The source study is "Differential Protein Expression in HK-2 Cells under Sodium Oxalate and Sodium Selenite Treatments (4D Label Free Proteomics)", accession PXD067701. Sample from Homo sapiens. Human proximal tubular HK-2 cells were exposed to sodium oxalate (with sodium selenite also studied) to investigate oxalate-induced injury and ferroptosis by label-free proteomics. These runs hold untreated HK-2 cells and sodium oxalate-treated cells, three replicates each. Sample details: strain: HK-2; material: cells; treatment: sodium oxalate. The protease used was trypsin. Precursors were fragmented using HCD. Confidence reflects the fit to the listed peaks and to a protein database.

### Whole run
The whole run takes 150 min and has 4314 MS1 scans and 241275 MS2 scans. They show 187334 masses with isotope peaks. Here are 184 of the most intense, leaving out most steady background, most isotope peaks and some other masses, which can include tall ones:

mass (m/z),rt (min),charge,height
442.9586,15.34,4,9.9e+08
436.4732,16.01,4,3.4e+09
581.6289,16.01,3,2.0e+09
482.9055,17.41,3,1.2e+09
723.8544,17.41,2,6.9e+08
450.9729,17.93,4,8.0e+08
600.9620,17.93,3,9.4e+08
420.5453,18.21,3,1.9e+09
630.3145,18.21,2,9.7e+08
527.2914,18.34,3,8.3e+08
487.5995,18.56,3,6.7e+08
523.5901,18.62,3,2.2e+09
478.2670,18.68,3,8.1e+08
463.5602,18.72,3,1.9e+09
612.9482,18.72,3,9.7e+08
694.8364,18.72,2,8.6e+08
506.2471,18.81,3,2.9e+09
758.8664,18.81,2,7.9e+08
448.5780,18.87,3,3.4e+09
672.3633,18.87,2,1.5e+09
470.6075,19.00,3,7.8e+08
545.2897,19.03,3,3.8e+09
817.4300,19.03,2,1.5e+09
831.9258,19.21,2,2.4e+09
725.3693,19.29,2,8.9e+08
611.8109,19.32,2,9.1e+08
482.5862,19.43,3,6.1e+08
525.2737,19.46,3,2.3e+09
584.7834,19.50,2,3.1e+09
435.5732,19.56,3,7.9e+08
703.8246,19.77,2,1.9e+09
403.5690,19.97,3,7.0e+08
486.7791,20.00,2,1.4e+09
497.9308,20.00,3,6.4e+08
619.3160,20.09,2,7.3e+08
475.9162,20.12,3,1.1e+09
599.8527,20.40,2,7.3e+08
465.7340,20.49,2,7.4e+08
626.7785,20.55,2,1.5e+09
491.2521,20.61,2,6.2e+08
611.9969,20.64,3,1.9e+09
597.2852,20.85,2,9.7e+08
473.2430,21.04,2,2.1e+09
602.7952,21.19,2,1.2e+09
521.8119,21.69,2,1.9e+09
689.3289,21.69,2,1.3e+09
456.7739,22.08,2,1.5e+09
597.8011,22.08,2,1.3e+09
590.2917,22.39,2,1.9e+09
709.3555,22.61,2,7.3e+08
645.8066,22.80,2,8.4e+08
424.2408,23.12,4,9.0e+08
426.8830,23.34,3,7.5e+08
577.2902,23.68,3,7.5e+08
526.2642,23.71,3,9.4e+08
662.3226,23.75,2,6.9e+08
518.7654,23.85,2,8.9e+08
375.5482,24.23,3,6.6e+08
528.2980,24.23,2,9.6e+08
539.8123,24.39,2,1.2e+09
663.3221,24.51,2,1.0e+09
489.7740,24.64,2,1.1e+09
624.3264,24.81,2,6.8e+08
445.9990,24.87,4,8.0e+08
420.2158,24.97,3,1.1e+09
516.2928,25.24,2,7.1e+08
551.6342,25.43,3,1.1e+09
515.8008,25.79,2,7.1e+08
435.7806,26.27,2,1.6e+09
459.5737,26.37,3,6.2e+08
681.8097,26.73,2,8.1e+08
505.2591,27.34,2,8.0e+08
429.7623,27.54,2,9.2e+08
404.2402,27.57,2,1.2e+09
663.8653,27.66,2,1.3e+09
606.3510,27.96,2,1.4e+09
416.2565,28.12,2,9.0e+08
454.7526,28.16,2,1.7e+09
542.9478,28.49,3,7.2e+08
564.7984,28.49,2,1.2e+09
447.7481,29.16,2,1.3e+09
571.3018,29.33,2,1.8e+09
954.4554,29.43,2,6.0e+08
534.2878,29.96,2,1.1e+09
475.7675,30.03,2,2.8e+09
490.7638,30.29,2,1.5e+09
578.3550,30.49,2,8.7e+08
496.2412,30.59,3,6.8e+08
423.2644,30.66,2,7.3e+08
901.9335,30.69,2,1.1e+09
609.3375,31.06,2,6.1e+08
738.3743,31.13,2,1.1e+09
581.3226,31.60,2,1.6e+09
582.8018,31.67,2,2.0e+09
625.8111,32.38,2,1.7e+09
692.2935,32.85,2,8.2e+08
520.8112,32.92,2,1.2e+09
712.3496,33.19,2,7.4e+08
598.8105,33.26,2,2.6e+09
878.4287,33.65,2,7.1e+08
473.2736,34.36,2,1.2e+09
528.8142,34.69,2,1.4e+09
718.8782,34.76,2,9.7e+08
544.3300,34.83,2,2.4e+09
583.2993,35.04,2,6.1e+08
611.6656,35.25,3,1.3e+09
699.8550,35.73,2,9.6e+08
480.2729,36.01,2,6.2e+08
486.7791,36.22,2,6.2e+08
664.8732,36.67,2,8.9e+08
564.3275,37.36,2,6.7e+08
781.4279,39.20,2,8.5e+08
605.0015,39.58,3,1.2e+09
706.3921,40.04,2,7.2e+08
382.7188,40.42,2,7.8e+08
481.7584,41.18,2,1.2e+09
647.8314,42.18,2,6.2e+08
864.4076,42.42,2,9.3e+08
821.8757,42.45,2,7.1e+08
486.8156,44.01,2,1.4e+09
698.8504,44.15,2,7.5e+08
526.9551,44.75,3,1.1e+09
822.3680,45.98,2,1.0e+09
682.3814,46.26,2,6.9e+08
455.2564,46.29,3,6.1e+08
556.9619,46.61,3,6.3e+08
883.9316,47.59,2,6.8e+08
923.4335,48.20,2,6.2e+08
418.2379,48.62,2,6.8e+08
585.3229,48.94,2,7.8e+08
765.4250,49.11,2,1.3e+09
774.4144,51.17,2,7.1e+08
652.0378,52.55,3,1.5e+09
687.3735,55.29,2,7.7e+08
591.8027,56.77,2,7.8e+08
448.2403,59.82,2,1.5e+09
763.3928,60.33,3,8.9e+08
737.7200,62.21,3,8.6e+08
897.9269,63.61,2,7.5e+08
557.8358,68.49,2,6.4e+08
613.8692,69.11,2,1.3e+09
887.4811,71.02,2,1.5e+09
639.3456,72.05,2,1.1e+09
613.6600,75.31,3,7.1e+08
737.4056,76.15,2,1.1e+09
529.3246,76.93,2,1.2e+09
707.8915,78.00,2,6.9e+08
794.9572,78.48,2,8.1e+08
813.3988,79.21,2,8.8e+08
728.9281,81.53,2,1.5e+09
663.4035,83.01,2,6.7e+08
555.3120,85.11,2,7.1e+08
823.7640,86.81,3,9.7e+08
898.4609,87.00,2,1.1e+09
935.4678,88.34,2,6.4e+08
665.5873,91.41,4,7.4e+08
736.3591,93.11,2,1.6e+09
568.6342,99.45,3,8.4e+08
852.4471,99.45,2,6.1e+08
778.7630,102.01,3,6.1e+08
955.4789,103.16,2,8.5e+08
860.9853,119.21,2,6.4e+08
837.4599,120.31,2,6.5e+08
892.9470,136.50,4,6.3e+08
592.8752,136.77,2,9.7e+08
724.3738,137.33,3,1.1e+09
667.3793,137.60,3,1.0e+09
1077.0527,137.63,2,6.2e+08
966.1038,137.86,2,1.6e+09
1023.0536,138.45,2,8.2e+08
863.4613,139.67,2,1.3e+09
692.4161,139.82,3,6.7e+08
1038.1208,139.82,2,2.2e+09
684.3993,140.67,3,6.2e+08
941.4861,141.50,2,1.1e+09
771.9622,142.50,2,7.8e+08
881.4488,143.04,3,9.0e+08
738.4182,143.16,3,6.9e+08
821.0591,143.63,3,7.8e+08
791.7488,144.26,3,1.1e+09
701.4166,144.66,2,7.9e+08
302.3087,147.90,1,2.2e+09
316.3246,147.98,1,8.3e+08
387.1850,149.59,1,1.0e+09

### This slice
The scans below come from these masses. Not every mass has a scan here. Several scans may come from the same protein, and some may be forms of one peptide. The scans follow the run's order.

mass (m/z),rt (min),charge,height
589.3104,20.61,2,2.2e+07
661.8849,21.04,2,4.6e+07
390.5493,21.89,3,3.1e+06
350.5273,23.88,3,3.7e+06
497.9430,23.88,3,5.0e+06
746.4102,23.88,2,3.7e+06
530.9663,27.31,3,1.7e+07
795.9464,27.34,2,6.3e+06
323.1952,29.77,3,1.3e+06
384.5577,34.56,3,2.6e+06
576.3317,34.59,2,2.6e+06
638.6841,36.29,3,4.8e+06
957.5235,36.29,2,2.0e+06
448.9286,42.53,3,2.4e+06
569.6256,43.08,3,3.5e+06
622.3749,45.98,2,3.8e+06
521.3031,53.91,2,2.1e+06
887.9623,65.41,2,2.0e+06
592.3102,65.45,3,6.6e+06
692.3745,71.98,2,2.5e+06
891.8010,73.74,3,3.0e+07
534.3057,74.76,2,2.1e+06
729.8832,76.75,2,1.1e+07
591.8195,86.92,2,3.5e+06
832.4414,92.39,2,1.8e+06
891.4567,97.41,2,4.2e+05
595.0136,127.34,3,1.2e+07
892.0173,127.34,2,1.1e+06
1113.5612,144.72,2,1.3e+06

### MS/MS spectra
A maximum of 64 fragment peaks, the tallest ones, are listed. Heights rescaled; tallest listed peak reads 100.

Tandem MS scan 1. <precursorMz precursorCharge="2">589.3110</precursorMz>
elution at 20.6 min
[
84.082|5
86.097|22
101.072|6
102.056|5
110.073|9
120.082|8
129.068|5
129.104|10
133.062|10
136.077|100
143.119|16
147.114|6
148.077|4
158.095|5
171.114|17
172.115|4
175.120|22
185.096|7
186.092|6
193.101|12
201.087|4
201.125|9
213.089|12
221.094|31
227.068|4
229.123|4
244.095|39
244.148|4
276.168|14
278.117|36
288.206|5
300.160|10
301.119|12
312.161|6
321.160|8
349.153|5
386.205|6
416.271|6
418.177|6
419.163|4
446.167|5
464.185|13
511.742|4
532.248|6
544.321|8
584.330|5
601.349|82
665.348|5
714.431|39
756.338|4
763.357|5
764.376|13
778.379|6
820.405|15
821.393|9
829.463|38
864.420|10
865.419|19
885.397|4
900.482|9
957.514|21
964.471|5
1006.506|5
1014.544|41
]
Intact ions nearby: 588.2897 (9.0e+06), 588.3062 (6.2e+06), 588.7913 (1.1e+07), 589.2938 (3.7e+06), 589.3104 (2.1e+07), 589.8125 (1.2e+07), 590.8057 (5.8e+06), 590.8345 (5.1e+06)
Identified fragments:
175.12 → y1 +R
288.21 → y2 +I
416.27 → y3 +Q
544.32 → y4 +Q
601.35 → y5 +G
714.43 → y6 +I
829.46 → y7 +D
900.48 → y8 +A
957.51 → y9 +G
1014.54 → y10 +G
221.09 → b2 +YG
278.12 → b3 +G
349.15 → b4 +A
464.19 → b5 +D
158.10 → y1-NH3
584.33 → y5-NH3
446.17 → b5-H2O
193.10 → a2
321.16 → a4
129.07 → GA internal
143.12 → IG-CO internal
171.11 → IG internal
201.13 → DI-CO internal
229.12 → DI internal
244.10 → GAD internal
300.16 → ADI internal
301.12 → GGAD internal
86.10 → imm L/I
101.07 → imm Q
136.08 → imm Y
172.12 → IG internal iso1
Peptide: YGGADIGQQIR, secure, 99%
Protein: ATP-dependent RNA helicase DDX3X (DDX3X, O00571) (or a close relative)

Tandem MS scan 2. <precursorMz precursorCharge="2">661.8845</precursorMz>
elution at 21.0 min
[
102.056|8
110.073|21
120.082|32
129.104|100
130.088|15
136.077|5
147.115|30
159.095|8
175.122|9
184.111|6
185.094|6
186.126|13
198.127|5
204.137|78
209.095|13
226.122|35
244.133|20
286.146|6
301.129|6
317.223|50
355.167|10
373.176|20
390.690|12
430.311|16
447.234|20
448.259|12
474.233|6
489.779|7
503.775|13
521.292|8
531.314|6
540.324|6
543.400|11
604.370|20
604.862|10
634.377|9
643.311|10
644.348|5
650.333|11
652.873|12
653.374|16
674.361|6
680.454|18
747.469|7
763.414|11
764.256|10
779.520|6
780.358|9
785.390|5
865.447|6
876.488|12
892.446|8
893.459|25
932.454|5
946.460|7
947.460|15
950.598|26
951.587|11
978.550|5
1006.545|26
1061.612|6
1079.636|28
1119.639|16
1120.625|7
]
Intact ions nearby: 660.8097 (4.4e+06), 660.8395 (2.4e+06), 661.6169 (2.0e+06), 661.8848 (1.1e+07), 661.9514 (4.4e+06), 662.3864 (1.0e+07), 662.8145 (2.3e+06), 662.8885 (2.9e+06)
Identified fragments: no ion series assigned
Peptide: no peptide assigned

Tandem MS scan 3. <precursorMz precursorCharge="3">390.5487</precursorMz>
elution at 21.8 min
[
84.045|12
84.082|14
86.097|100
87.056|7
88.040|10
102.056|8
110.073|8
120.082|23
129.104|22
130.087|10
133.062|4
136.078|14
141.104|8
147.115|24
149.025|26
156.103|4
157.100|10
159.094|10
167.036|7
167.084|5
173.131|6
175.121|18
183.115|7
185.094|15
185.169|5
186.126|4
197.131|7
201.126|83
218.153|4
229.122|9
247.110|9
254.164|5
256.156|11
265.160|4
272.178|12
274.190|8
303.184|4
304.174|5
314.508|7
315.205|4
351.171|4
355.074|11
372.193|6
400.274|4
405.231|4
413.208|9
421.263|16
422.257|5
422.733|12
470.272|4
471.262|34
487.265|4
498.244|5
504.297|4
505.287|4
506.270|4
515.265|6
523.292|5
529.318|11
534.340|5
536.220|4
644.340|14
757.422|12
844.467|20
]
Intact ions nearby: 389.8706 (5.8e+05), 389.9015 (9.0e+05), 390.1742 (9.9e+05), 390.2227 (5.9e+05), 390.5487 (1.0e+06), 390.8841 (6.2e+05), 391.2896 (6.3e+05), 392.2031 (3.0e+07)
Identified fragments:
175.12 → y1 +R
272.18 → y2 +P
400.27 → y3 +K
529.32 → y4 +E
265.16 → y4 2+
644.34 → y5 +D
757.42 → y6 +L
844.47 → y7 +S
422.73 → y7 2+
471.26 → y8 2+ +P
314.51 → y8 3+
229.12 → b2 +DL
413.21 → b4 +PS
254.16 → y2-H2O
256.16 → y4-H2O 2+
88.04 → a1
201.13 → a2
157.10 → PS-CO internal
167.08 → PS-H2O internal
185.09 → PS internal
84.05 → imm E-H2O
84.08 → imm K-NH3
86.10 → imm L/I
102.06 → imm E
Peptide: DLPSLDEKPR, secure, 99%
Protein: Heat shock protein 105 kDa (HSPH1, Q92598)

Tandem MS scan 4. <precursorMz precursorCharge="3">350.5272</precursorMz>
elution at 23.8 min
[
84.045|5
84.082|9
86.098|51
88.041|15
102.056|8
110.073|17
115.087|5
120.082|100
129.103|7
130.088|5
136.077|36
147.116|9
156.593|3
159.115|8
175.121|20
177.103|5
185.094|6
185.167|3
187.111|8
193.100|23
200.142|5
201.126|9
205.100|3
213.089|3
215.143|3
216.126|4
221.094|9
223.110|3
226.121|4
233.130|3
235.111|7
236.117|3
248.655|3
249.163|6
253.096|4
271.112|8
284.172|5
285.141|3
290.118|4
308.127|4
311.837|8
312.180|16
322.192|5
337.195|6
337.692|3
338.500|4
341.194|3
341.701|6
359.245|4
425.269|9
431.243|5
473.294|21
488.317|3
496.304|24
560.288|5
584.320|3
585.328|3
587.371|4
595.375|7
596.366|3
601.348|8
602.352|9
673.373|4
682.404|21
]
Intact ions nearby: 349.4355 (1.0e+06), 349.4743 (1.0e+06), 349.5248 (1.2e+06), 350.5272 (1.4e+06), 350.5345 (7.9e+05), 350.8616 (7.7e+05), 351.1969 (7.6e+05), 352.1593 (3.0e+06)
Identified fragments:
175.12 → y1 +R
312.18 → y2 +H
156.59 → y2 2+
425.27 → y3 +L
496.30 → y4 +A
248.66 → y4 2+
595.38 → y5 +V
682.40 → y6 +S
341.70 → y6 2+
205.10 → b2 +FG
177.10 → a2
159.12 → SV-CO internal
187.11 → SV internal
193.10 → GY-CO internal
221.09 → GY internal
290.12 → GYS-H2O internal
308.13 → GYS internal
322.19 → ALH internal
86.10 → imm L/I
110.07 → imm H
120.08 → imm F
136.08 → imm Y
Peptide: FGYSVALHR, secure, 99%
Protein: Integrin alpha-3 (ITGA3, P26006)

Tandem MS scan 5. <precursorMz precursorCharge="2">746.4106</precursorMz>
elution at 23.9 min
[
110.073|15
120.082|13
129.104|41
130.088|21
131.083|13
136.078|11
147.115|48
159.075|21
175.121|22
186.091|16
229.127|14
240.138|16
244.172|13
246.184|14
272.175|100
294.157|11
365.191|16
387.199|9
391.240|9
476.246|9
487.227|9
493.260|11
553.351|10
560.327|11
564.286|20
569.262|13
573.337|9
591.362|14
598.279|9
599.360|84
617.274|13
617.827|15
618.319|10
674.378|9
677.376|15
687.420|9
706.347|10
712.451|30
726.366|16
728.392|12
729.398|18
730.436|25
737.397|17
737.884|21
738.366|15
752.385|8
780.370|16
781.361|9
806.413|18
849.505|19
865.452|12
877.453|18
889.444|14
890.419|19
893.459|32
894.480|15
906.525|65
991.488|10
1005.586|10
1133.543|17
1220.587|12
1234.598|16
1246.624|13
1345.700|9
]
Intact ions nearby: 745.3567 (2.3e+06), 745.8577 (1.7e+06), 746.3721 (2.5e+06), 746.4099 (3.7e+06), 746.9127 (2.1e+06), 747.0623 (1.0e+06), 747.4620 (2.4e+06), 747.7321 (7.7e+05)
Identified fragments:
147.12 → y1 +K
246.18 → y2 +V
599.36 → y7
712.45 → y8 +L
849.51 → y9 +H
906.53 → y10 +G
1005.59 → y11 +V
560.33 → y12 2+ +N
617.83 → y13 2+ +D
674.38 → y14 2+ +L
487.23 → b5
780.37 → b8 +VGH
893.46 → b9 +L
1246.62 → b14
1345.70 → b15 +V
129.10 → y1-H2O
130.09 → y1-NH3
240.14 → b3-H2O
569.26 → b6-NH3
737.40 → p-H2O 2+
737.88 → p-NH3 2+
186.09 → AGG internal
294.16 → VGH internal
110.07 → imm H
Peptide: GSLDNVGHLPAGGAVK, secure, 99%
Protein: Microtubule-associated protein 4 (MAP4, P27816)

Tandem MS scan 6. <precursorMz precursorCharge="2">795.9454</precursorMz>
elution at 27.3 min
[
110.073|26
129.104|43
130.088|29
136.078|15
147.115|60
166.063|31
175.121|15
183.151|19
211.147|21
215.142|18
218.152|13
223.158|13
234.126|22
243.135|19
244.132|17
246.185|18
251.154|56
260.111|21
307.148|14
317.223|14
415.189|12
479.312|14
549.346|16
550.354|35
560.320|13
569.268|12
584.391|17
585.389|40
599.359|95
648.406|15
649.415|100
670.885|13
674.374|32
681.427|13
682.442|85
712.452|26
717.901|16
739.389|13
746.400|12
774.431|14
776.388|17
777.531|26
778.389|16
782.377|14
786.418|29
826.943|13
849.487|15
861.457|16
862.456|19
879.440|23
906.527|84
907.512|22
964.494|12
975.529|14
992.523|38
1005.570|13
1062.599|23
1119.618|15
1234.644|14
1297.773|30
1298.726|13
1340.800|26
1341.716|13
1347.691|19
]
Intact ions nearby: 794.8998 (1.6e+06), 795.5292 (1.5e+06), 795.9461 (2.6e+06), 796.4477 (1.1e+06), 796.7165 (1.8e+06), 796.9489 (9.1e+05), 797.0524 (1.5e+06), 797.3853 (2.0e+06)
Compared with scan 5, the neutral mass is about 99.07 Da heavier. The peaks in common include scan 5's y2, y7, y8, y9, y10, y11, y12 2+ and y14 2+. Moved by the same mass: scan 5's b8 to 879.44 (b9 here), b9 to 992.52 (b10 here).
Identified fragments:
147.12 → y1 +K
246.19 → y2 +V
317.22 → y3 +A
599.36 → y7
712.45 → y8 +L
849.49 → y9 +H
906.53 → y10 +G
1005.57 → y11 +V
1119.62 → y12 +N
560.32 → y12 2+
1234.64 → y13 +D
674.37 → y14 2+ +L
717.90 → y15 2+ +S
746.40 → y16 2+ +G
244.13 → b3 +VGS
879.44 → b9
992.52 → b10 +L
130.09 → y1-NH3
569.27 → b6-NH3
129.10 → a2
110.07 → imm H
Peptide: VGSLDNVGHLPAGGAVK, secure, 99%
Protein: Microtubule-associated protein 4 (MAP4, P27816)

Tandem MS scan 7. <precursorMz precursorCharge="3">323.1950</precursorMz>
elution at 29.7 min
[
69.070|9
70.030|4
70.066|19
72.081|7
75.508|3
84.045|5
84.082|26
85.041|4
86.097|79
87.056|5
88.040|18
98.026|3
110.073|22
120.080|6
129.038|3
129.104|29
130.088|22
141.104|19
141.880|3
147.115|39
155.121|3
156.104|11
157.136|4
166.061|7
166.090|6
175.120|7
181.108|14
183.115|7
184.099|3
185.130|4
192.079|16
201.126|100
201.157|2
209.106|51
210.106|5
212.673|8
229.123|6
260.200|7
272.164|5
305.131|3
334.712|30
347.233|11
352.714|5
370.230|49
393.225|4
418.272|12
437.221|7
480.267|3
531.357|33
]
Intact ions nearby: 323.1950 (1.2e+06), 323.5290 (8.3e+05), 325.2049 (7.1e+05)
Identified fragments:
147.12 → y1 +K
260.20 → y2 +L
347.23 → y3 +S
418.27 → y4 +A
531.36 → y5 +L
334.71 → y6 2+ +H
370.23 → y7 2+ +A
229.12 → b2 +DI
437.22 → b4 +AH
129.10 → y1-H2O
130.09 → y1-NH3
210.11 → b4-H2O 2+
88.04 → a1
201.13 → a2
272.16 → a3
157.14 → IA-CO internal
185.13 → IA internal
209.11 → AH internal
84.08 → imm K-NH3
86.10 → imm L/I
110.07 → imm H
Peptide: DIAHLASLK, secure, 99%
Protein: Leucine-rich repeat-containing protein 47 (LRRC47, Q8N1G4)

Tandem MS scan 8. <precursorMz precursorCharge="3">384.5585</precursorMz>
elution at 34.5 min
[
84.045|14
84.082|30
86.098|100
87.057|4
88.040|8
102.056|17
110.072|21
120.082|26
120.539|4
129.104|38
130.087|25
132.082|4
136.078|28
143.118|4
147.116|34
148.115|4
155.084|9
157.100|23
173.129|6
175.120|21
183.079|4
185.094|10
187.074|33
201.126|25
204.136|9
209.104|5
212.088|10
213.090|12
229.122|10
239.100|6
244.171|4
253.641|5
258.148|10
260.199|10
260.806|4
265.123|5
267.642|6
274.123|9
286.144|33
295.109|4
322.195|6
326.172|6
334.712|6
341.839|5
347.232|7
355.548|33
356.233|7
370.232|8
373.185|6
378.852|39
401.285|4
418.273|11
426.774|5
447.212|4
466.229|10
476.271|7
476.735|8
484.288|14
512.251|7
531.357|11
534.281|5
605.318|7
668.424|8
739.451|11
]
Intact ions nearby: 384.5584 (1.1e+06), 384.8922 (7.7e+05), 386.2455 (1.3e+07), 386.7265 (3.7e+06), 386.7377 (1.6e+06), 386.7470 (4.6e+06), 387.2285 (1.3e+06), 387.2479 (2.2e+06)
Against scan 7, the neutral mass is about 184.09 Da heavier. Recurring here: scan 7's y1, y2, y3, y4, y5, y6 2+ and y7 2+.
Identified fragments:
147.12 → y1 +K
260.20 → y2 +L
347.23 → y3 +S
418.27 → y4 +A
531.36 → y5 +L
668.42 → y6 +H
334.71 → y6 2+
739.45 → y7 +A
370.23 → y7 2+
426.77 → y8 2+ +I
484.29 → y9 2+ +D
355.55 → y10 3+ +P
185.09 → b2 +SP
129.10 → y1-H2O
130.09 → y1-NH3
201.13 → y4-NH3 2+
466.23 → b5-H2O
157.10 → a2
84.08 → imm K-NH3
86.10 → imm L/I
88.04 → imm D
110.07 → imm H
Peptide: SPDIAHLASLK, secure, 99%
Protein: Leucine-rich repeat-containing protein 47 (LRRC47, Q8N1G4)

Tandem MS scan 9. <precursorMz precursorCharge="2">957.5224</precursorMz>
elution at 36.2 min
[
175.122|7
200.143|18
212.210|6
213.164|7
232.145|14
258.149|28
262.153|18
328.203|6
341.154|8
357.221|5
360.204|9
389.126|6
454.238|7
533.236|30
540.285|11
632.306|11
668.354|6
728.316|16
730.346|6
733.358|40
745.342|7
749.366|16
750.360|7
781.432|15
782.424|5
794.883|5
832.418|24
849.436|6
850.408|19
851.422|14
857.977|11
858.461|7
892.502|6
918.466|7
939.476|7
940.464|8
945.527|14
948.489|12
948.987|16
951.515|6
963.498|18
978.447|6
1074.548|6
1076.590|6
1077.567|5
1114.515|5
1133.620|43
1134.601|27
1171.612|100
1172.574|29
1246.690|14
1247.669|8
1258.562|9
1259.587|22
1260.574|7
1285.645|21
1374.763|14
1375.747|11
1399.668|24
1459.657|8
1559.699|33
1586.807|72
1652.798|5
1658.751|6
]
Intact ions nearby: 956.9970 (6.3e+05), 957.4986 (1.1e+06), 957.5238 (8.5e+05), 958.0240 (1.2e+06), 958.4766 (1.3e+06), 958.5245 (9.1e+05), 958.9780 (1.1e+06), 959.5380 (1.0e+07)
Identified fragments:
175.12 → y1 +R
360.20 → y3 +GQ
749.37 → y6 +PYE
850.41 → y7 +T
963.50 → y8 +I
1076.59 → y9 +I
1133.62 → y10 +G
1246.69 → y11 +I
1374.76 → y12 +Q
857.98 → y15 2+ +KPD
328.20 → b4
540.29 → b6 +PD
668.35 → b7 +Q
781.43 → b8 +I
832.42 → y7-H2O
454.24 → PDQI internal
Peptide: AGAKPDQIGIITPYEGQR, secure, 99%
Protein: Regulator of nonsense transcripts 1 (UPF1, Q92900)

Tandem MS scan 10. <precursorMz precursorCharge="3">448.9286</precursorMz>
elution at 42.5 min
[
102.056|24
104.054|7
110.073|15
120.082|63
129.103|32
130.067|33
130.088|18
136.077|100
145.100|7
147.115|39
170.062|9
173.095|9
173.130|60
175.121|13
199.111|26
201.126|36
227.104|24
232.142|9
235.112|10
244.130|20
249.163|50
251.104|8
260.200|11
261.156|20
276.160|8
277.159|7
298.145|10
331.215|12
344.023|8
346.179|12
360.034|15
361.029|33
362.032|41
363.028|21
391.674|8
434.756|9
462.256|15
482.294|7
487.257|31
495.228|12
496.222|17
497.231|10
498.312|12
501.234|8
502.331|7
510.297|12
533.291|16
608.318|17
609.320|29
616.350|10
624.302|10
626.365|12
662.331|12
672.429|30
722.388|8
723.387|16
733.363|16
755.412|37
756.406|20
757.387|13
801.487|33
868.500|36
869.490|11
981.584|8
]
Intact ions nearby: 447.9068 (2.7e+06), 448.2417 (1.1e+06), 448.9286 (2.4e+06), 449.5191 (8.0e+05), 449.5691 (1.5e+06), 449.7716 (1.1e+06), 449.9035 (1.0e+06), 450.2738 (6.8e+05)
Identified fragments:
147.12 → y1 +K
260.20 → y2 +L
498.31 → y4 +TH
626.37 → y5 +Q
755.41 → y6 +E
868.50 → y7 +L
434.76 → y7 2+
981.58 → y8 +L
616.35 → y10 2+ +YS
277.16 → b2 +LY
129.10 → y1-H2O
130.09 → y1-NH3
482.29 → y8-H2O 2+
346.18 → b3-H2O
249.16 → a2
496.22 → EQTH internal
102.06 → imm E
110.07 → imm H
136.08 → imm Y
Peptide: LYSLLEQTHLK, secure, 99%
Protein: Heat shock protein 105 kDa (HSPH1, Q92598)

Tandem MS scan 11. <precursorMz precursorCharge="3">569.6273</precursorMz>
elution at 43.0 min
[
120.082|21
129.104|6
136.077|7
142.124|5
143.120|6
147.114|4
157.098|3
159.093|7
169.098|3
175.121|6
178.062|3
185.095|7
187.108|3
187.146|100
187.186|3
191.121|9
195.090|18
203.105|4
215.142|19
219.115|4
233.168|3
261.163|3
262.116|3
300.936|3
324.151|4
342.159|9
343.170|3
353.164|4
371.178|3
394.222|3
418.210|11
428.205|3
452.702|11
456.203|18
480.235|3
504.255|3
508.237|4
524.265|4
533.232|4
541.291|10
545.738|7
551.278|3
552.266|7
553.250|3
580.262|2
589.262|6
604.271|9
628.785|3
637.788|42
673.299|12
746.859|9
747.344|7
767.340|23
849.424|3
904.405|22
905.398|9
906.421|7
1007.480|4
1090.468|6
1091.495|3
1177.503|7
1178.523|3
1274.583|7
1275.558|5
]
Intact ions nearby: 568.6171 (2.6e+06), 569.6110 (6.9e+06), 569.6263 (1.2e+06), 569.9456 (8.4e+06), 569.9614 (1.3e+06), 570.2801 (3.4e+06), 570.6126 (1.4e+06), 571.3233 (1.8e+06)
Identified fragments: no ion series assigned
Peptide: no confident match

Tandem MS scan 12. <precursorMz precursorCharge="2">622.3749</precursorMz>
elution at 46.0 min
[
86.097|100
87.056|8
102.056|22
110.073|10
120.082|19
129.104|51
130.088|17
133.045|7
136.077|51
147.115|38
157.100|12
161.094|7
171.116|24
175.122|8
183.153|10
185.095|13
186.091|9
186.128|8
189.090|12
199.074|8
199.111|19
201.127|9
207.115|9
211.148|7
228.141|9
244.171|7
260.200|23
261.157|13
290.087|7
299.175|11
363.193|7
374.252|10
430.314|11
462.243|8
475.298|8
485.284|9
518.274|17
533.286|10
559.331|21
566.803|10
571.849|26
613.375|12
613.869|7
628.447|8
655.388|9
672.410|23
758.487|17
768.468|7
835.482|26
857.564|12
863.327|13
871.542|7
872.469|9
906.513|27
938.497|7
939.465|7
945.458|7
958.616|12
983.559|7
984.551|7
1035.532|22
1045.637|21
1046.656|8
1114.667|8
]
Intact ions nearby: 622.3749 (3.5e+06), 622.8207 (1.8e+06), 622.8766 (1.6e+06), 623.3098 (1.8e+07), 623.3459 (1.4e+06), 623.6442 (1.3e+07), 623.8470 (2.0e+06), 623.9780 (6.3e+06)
Identified fragments:
147.12 → y1 +K
260.20 → y2 +L
628.45 → y6
1045.64 → y10
571.85 → y11 2+ +P
199.11 → b2 +TP
984.55 → b10
129.10 → y1-H2O
130.09 → y1-NH3
171.12 → a2
86.10 → imm L/I
Peptide: TPSTTQVVGILK, favoured, 80%; another sequence or form, outside chance, 20%
Protein: F-actin-capping protein subunit alpha-2 (CAPZA2, P47755), if the peptide is right

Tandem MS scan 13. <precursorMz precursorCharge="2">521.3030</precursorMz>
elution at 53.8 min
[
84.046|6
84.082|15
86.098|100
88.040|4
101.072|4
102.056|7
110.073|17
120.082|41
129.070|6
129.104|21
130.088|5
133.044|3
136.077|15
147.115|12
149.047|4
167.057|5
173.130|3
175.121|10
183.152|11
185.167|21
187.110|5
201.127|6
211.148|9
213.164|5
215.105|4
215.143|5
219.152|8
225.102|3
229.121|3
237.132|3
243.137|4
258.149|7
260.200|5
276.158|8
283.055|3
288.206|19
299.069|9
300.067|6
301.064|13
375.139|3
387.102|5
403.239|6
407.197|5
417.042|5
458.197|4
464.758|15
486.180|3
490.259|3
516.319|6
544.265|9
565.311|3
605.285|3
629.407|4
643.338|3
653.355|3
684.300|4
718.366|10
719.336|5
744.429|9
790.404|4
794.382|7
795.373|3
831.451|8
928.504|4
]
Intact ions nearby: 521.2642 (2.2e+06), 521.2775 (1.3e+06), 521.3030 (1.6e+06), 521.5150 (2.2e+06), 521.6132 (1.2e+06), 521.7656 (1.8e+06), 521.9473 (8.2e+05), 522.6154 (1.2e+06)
Identified fragments:
147.12 → y1 +K
276.16 → y2 +E
490.26 → y4 +VD
605.29 → y5 +D
718.37 → y6 +L
831.45 → y7 +L
928.50 → y8 +P
464.76 → y8 2+
211.15 → b2 +IP
129.10 → y1-H2O
130.09 → y1-NH3
258.15 → y2-H2O
183.15 → a2
653.36 → PLLDVD internal
84.05 → imm E-H2O
84.08 → imm K-NH3
86.10 → imm L/I
88.04 → imm D
102.06 → imm E
Peptide: IPLLDVDEK, secure, 99%
Protein: Microtubule-associated protein 4 (MAP4, P27816)

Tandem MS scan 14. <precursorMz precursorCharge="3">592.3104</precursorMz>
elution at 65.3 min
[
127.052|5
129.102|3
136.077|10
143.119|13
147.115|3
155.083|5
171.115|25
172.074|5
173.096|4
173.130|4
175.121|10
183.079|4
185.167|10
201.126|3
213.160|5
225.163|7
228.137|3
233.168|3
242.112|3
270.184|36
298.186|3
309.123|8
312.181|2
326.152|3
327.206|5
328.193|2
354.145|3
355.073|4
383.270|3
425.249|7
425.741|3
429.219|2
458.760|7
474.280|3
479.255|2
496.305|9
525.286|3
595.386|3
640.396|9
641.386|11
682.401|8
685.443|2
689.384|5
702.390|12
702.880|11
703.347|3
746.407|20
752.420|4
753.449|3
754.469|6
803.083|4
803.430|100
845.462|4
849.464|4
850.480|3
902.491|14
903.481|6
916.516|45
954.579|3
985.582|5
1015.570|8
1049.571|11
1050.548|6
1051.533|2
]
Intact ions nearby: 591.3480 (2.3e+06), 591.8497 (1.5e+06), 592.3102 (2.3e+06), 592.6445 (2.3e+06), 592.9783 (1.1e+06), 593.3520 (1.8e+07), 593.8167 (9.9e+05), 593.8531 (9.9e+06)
Against scan 4, the neutral mass is about 725.35 Da heavier. The peaks in common include that scan's y1, y2, y4 and y6.
Identified fragments:
175.12 → y1 +R
312.18 → y2 +H
496.31 → y4 +AL
298.19 → y5 2+ +V
682.40 → y6 +S
845.46 → y7 +Y
902.49 → y8 +G
1049.57 → y9 +F
525.29 → y9 2+
702.39 → y13 2+
183.08 → b2-H2O
354.15 → b4-H2O
173.10 → a2
136.08 → imm Y
Peptide: EAGNPGSLFGYSVALHR, probable, 90%
Protein: Integrin alpha-3 (ITGA3, P26006)

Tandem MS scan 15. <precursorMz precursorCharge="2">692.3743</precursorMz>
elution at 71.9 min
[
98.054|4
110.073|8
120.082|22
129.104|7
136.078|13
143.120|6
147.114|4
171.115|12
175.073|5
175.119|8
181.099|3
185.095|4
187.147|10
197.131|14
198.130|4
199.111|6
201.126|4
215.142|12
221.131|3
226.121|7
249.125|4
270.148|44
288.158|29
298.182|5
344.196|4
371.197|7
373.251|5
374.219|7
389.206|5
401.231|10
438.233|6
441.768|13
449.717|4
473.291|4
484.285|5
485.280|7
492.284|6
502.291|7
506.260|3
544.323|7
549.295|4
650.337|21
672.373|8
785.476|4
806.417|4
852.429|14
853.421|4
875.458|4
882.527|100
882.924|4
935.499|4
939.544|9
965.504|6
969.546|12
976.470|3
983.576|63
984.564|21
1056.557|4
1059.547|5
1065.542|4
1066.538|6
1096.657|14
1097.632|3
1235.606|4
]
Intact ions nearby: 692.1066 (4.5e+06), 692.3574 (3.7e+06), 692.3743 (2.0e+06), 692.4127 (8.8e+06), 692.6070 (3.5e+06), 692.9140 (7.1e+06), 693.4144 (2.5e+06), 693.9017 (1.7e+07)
Identified fragments:
147.11 → y1 +K
506.26 → y4 +MVE
852.43 → y8
965.50 → y9 +I
1066.54 → y10 +T
171.12 → b2 +GI
129.10 → y1-H2O
143.12 → a2
120.08 → imm F
Peptide: GIFTISTASMVEK, favoured, 65%; another sequence or form, outside chance, 35%
Protein: Heat shock protein 105 kDa (HSPH1, Q92598), if the peptide is right

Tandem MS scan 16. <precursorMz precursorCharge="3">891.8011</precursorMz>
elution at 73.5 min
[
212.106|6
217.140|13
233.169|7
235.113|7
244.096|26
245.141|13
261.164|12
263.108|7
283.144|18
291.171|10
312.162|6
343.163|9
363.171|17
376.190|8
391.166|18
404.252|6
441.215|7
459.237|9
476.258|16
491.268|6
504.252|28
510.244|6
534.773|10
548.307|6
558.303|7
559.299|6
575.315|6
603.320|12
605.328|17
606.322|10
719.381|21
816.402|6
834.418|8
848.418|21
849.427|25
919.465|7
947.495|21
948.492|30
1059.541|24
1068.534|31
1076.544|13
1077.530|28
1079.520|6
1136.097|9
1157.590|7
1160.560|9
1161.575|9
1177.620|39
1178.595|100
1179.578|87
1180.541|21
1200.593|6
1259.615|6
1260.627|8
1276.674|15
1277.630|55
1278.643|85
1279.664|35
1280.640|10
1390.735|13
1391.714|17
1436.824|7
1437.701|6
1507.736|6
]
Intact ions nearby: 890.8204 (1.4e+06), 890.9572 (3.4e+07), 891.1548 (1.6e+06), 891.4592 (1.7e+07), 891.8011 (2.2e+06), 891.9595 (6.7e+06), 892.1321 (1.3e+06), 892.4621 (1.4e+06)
Identified fragments: no ion series assigned
Peptide: no reliable match

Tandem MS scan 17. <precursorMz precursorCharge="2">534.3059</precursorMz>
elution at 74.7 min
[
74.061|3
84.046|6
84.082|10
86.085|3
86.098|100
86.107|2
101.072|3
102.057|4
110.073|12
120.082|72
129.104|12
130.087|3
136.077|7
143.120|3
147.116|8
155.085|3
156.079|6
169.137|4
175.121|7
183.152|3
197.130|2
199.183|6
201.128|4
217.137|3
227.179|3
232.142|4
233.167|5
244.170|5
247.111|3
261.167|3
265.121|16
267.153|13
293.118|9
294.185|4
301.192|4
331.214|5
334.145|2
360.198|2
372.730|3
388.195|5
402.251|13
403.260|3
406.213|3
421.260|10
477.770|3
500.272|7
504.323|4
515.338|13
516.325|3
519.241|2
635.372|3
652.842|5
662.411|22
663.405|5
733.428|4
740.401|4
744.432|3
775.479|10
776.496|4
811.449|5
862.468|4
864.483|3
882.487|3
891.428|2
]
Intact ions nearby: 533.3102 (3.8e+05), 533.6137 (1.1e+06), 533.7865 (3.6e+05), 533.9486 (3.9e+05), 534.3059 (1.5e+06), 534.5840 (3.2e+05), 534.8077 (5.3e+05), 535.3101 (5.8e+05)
Identified fragments:
175.12 → y1 +R
232.14 → y2 +G
331.21 → y3 +V
402.25 → y4 +A
515.34 → y5 +L
662.41 → y6 +F
293.12 → b2 +EY
388.20 → b3-H2O
102.06 → a1
265.12 → a2
84.05 → imm E-H2O
86.10 → imm L/I
120.08 → imm F
136.08 → imm Y
Peptide: EYIFLAVGR, secure, 99%
Protein: ATP-dependent RNA helicase DDX3X (DDX3X, O00571) (or a close relative)

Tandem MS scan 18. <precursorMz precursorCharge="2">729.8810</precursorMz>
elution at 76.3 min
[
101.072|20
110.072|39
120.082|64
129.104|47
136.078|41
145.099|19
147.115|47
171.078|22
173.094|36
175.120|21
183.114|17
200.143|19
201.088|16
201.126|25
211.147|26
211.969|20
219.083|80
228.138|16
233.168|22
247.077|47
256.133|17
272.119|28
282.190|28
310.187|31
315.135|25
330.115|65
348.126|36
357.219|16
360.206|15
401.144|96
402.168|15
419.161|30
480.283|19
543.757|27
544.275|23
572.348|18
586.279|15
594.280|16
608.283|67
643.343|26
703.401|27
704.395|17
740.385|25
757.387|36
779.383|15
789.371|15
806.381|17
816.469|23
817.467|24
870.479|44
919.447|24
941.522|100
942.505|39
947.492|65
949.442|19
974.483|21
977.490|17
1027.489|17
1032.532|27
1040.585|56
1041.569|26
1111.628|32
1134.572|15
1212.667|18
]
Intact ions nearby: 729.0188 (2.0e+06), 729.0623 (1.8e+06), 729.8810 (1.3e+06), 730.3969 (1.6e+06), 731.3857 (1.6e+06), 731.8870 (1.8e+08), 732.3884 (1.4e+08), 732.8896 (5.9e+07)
Identified fragments:
147.12 → y1 +K
480.28 → y4 +GIY
643.34 → y5 +Y
757.39 → y6 +N
870.48 → y7 +L
941.52 → y8 +A
1040.59 → y9 +V
1111.63 → y10 +A
1212.67 → y11 +T
247.08 → b2 +DM
348.13 → b3 +T
419.16 → b4 +A
129.10 → y1-H2O
330.12 → b3-H2O
401.14 → b4-H2O
219.08 → a2
136.08 → imm Y
Peptide: DMTAVALNYGIYK, secure, 99%
Protein: Heat shock protein 105 kDa (HSPH1, Q92598)

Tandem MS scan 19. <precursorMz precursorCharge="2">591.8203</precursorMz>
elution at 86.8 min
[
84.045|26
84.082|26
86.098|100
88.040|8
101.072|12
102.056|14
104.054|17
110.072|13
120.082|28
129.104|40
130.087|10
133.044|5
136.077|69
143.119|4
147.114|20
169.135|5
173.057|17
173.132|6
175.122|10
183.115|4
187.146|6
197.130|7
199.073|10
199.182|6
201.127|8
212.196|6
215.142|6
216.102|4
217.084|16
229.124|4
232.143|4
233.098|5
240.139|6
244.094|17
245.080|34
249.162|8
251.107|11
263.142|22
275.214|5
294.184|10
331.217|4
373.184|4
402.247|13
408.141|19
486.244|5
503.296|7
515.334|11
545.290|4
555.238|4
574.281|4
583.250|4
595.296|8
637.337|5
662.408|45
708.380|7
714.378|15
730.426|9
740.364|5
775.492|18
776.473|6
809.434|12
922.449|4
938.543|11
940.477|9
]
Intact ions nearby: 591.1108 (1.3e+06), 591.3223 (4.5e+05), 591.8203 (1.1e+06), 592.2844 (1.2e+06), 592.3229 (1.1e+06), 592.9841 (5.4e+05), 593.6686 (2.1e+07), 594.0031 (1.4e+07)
Against scan 17, the neutral mass is about 115.03 Da heavier. Recurring here: scan 17's y1, y2, y3, y4, y5 and y6. Shifted by that mass: scan 17's b2 to 408.14 (b3 here).
Identified fragments:
175.12 → y1 +R
232.14 → y2 +G
331.22 → y3 +V
402.25 → y4 +A
515.33 → y5 +L
662.41 → y6 +F
775.49 → y7 +I
938.54 → y8 +Y
245.08 → b2 +DE
408.14 → b3 +Y
88.04 → a1
217.08 → a2
84.05 → imm E-H2O
86.10 → imm L/I
102.06 → imm E
120.08 → imm F
136.08 → imm Y
Peptide: DEYIFLAVGR, secure, 99%
Protein: ATP-dependent RNA helicase DDX3X (DDX3X, O00571) (or a close relative)

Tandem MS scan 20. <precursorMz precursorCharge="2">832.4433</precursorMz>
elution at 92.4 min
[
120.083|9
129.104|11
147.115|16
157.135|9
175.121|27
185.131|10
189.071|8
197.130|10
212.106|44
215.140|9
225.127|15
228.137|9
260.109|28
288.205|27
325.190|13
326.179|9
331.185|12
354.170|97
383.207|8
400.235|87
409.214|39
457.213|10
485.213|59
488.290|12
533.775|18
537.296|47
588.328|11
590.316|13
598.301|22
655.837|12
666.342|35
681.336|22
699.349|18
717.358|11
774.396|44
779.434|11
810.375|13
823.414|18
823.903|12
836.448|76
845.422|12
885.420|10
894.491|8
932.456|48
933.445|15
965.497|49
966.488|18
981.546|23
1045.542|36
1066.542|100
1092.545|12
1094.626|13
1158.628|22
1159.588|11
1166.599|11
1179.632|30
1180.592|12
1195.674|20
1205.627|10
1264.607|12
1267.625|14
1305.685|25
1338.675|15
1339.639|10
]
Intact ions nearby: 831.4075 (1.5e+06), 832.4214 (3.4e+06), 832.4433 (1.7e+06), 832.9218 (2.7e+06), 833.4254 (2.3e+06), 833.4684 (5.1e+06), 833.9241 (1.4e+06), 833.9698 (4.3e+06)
Identified fragments:
175.12 → y1 +R
288.21 → y2 +L
717.36 → y7
845.42 → y8 +Q
932.46 → y9 +S
1045.54 → y10 +L
1158.63 → y11 +L
1305.69 → y12 +F
189.07 → b2 +MG
260.11 → b3 +A
699.35 → y7-H2O
228.14 → GAV internal
120.08 → imm F
Peptide: MGAVFLLSQEAGGDLR, secure, 99%
Protein: Integrin alpha-3 (ITGA3, P26006)

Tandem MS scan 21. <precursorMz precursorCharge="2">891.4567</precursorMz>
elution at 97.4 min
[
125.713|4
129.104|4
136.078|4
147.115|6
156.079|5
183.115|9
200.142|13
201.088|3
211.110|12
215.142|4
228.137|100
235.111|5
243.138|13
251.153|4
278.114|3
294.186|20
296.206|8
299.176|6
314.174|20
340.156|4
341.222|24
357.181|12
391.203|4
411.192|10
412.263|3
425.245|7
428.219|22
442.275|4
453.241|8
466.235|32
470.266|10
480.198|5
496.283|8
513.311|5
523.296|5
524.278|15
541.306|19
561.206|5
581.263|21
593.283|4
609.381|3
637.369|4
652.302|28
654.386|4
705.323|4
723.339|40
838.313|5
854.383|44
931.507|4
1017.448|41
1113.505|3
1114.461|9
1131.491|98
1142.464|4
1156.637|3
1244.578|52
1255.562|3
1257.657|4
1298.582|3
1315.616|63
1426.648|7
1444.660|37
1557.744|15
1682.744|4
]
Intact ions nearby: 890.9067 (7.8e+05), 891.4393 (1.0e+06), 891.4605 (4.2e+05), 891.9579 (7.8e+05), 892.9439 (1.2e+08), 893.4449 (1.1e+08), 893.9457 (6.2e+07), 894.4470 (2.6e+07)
Identified fragments: no ion series assigned
Peptide: unknown

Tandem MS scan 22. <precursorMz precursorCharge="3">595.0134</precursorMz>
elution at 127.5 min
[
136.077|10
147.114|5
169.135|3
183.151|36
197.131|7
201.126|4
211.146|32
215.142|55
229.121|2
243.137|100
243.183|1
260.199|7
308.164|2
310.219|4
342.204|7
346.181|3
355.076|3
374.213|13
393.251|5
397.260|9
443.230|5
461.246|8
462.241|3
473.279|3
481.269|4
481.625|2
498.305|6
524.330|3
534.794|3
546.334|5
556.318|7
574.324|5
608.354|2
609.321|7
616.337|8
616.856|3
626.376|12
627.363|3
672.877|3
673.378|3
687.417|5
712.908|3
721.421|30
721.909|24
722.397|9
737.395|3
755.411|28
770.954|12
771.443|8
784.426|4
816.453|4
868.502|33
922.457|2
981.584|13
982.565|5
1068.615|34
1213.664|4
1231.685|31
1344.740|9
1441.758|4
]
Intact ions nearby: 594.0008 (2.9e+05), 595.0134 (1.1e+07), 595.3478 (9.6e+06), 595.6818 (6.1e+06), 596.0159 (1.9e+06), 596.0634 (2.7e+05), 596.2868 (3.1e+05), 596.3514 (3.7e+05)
Compared with scan 10, the neutral mass is about 438.25 Da heavier. The peaks in common include that scan's y1, y2, y4, y5, y6, y7, y8 and y10 2+.
Identified fragments:
147.11 → y1 +K
260.20 → y2 +L
397.26 → y3 +H
498.31 → y4 +T
626.38 → y5 +Q
755.41 → y6 +E
868.50 → y7 +L
981.58 → y8 +L
1068.62 → y9 +S
1231.69 → y10 +Y
616.34 → y10 2+
1344.74 → y11 +L
672.88 → y11 2+
721.42 → y12 2+ +P
770.95 → y13 2+ +V
243.14 → b2 +IE
342.20 → b3 +V
481.27 → y4-NH3
608.35 → y5-H2O
737.40 → y6-H2O
1213.66 → y10-H2O
712.91 → y12-NH3 2+
784.43 → b7-H2O
215.14 → a2
169.14 → VP-CO internal
183.15 → PL-CO internal
197.13 → VP internal
201.13 → SL internal
211.15 → PL internal
229.12 → EV internal
374.21 → PLY internal
461.25 → PLYS internal
473.28 → VPLY internal
687.42 → PLYSLL internal
136.08 → imm Y
673.38 → y11 2+ iso1
Peptide: IEVPLYSLLEQTHLK, secure, 99%
Protein: Heat shock protein 105 kDa (HSPH1, Q92598)

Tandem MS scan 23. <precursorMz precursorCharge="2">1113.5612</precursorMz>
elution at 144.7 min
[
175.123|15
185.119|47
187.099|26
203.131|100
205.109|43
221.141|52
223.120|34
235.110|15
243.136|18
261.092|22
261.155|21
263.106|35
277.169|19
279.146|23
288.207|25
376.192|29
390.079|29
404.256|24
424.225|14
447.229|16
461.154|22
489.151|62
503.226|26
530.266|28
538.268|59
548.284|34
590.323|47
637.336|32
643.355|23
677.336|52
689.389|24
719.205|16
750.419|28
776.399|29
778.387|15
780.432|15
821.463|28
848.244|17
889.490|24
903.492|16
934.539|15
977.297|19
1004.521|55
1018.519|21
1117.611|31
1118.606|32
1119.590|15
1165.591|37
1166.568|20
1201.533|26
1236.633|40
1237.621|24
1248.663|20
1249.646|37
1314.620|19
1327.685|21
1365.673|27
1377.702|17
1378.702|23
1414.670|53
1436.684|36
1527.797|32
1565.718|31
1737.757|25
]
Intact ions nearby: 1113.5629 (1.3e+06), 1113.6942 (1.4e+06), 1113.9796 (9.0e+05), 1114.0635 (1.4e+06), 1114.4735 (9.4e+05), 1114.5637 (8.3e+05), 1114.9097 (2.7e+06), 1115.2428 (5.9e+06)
Identified fragments:
404.26 → y4
590.32 → y6 +GE
689.39 → y7 +V
903.49 → y9 +DV
1018.52 → y10 +D
1165.59 → y11 +F
1236.63 → y12 +A
1365.67 → y13 +E
263.11 → b2 +DF
376.19 → b3 +I
447.23 → b4 +A
548.28 → b5 +T
530.27 → b5-H2O
643.36 → b6-H2O
235.11 → a2
Peptide: DFIATLEAEAFDDVVGETVGK, secure, 99%
Protein: Microtubule-associated protein 4 (MAP4, P27816)

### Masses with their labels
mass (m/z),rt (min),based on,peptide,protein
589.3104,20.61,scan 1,YGGADIGQQIR,DDX3X (or a close relative)
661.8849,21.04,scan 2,no label,-
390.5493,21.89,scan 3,DLPSLDEKPR,HSPH1
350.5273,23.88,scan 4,FGYSVALHR,ITGA3
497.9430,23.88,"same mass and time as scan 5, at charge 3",GSLDNVGHLPAGGAVK,MAP4
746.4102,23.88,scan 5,GSLDNVGHLPAGGAVK,MAP4
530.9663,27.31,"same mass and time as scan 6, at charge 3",VGSLDNVGHLPAGGAVK,MAP4
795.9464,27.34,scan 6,VGSLDNVGHLPAGGAVK,MAP4
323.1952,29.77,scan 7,DIAHLASLK,LRRC47
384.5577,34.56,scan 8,SPDIAHLASLK,LRRC47
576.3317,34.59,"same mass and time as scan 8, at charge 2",SPDIAHLASLK,LRRC47
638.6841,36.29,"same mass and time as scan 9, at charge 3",AGAKPDQIGIITPYEGQR,UPF1
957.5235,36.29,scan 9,AGAKPDQIGIITPYEGQR,UPF1
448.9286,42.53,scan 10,LYSLLEQTHLK,HSPH1
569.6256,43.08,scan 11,no label,-
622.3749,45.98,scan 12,TPSTTQVVGILK (uncertain),"CAPZA2, if the peptide is right"
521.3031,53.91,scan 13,IPLLDVDEK,MAP4
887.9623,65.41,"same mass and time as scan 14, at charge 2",EAGNPGSLFGYSVALHR,ITGA3
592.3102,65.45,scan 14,EAGNPGSLFGYSVALHR,ITGA3
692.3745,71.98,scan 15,GIFTISTASMVEK (uncertain),"HSPH1, if the peptide is right"
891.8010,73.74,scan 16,no label,-
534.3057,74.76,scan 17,EYIFLAVGR,DDX3X (or a close relative)
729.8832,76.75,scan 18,DMTAVALNYGIYK,HSPH1
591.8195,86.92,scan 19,DEYIFLAVGR,DDX3X (or a close relative)
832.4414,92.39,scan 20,MGAVFLLSQEAGGDLR,ITGA3
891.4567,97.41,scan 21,no label,-
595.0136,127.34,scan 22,IEVPLYSLLEQTHLK,HSPH1
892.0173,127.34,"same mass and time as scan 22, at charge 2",IEVPLYSLLEQTHLK,HSPH1
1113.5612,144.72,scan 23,DFIATLEAEAFDDVVGETVGK,MAP4

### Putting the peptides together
- Scans 1, 17 and 19: 3 peptides of ATP-dependent RNA helicase DDX3X (DDX3X, O00571). These scans cover residues 301-311 and 398-407 of its 662 residues. Each could also come from a close relative.
- Scans 3, 10, 18 and 22: 4 peptides of Heat shock protein 105 kDa (HSPH1, Q92598). These scans cover residues 173-185, 187-196 and 317-331 of its 858 residues. Scan 15 may belong here too.
- Scans 4, 14 and 20: 3 peptides of Integrin alpha-3 (ITGA3, P26006). These scans cover residues 44-60 and 278-293 of its 1051 residues.
- Scans 5, 6, 13 and 23: 4 peptides of Microtubule-associated protein 4 (MAP4, P27816). These scans cover residues 24-44, 48-56 and 1071-1087 of its 1152 residues.
- Scans 7 and 8: 2 peptides of Leucine-rich repeat-containing protein 47 (LRRC47, Q8N1G4). These scans cover residues 195-205 of its 583 residues.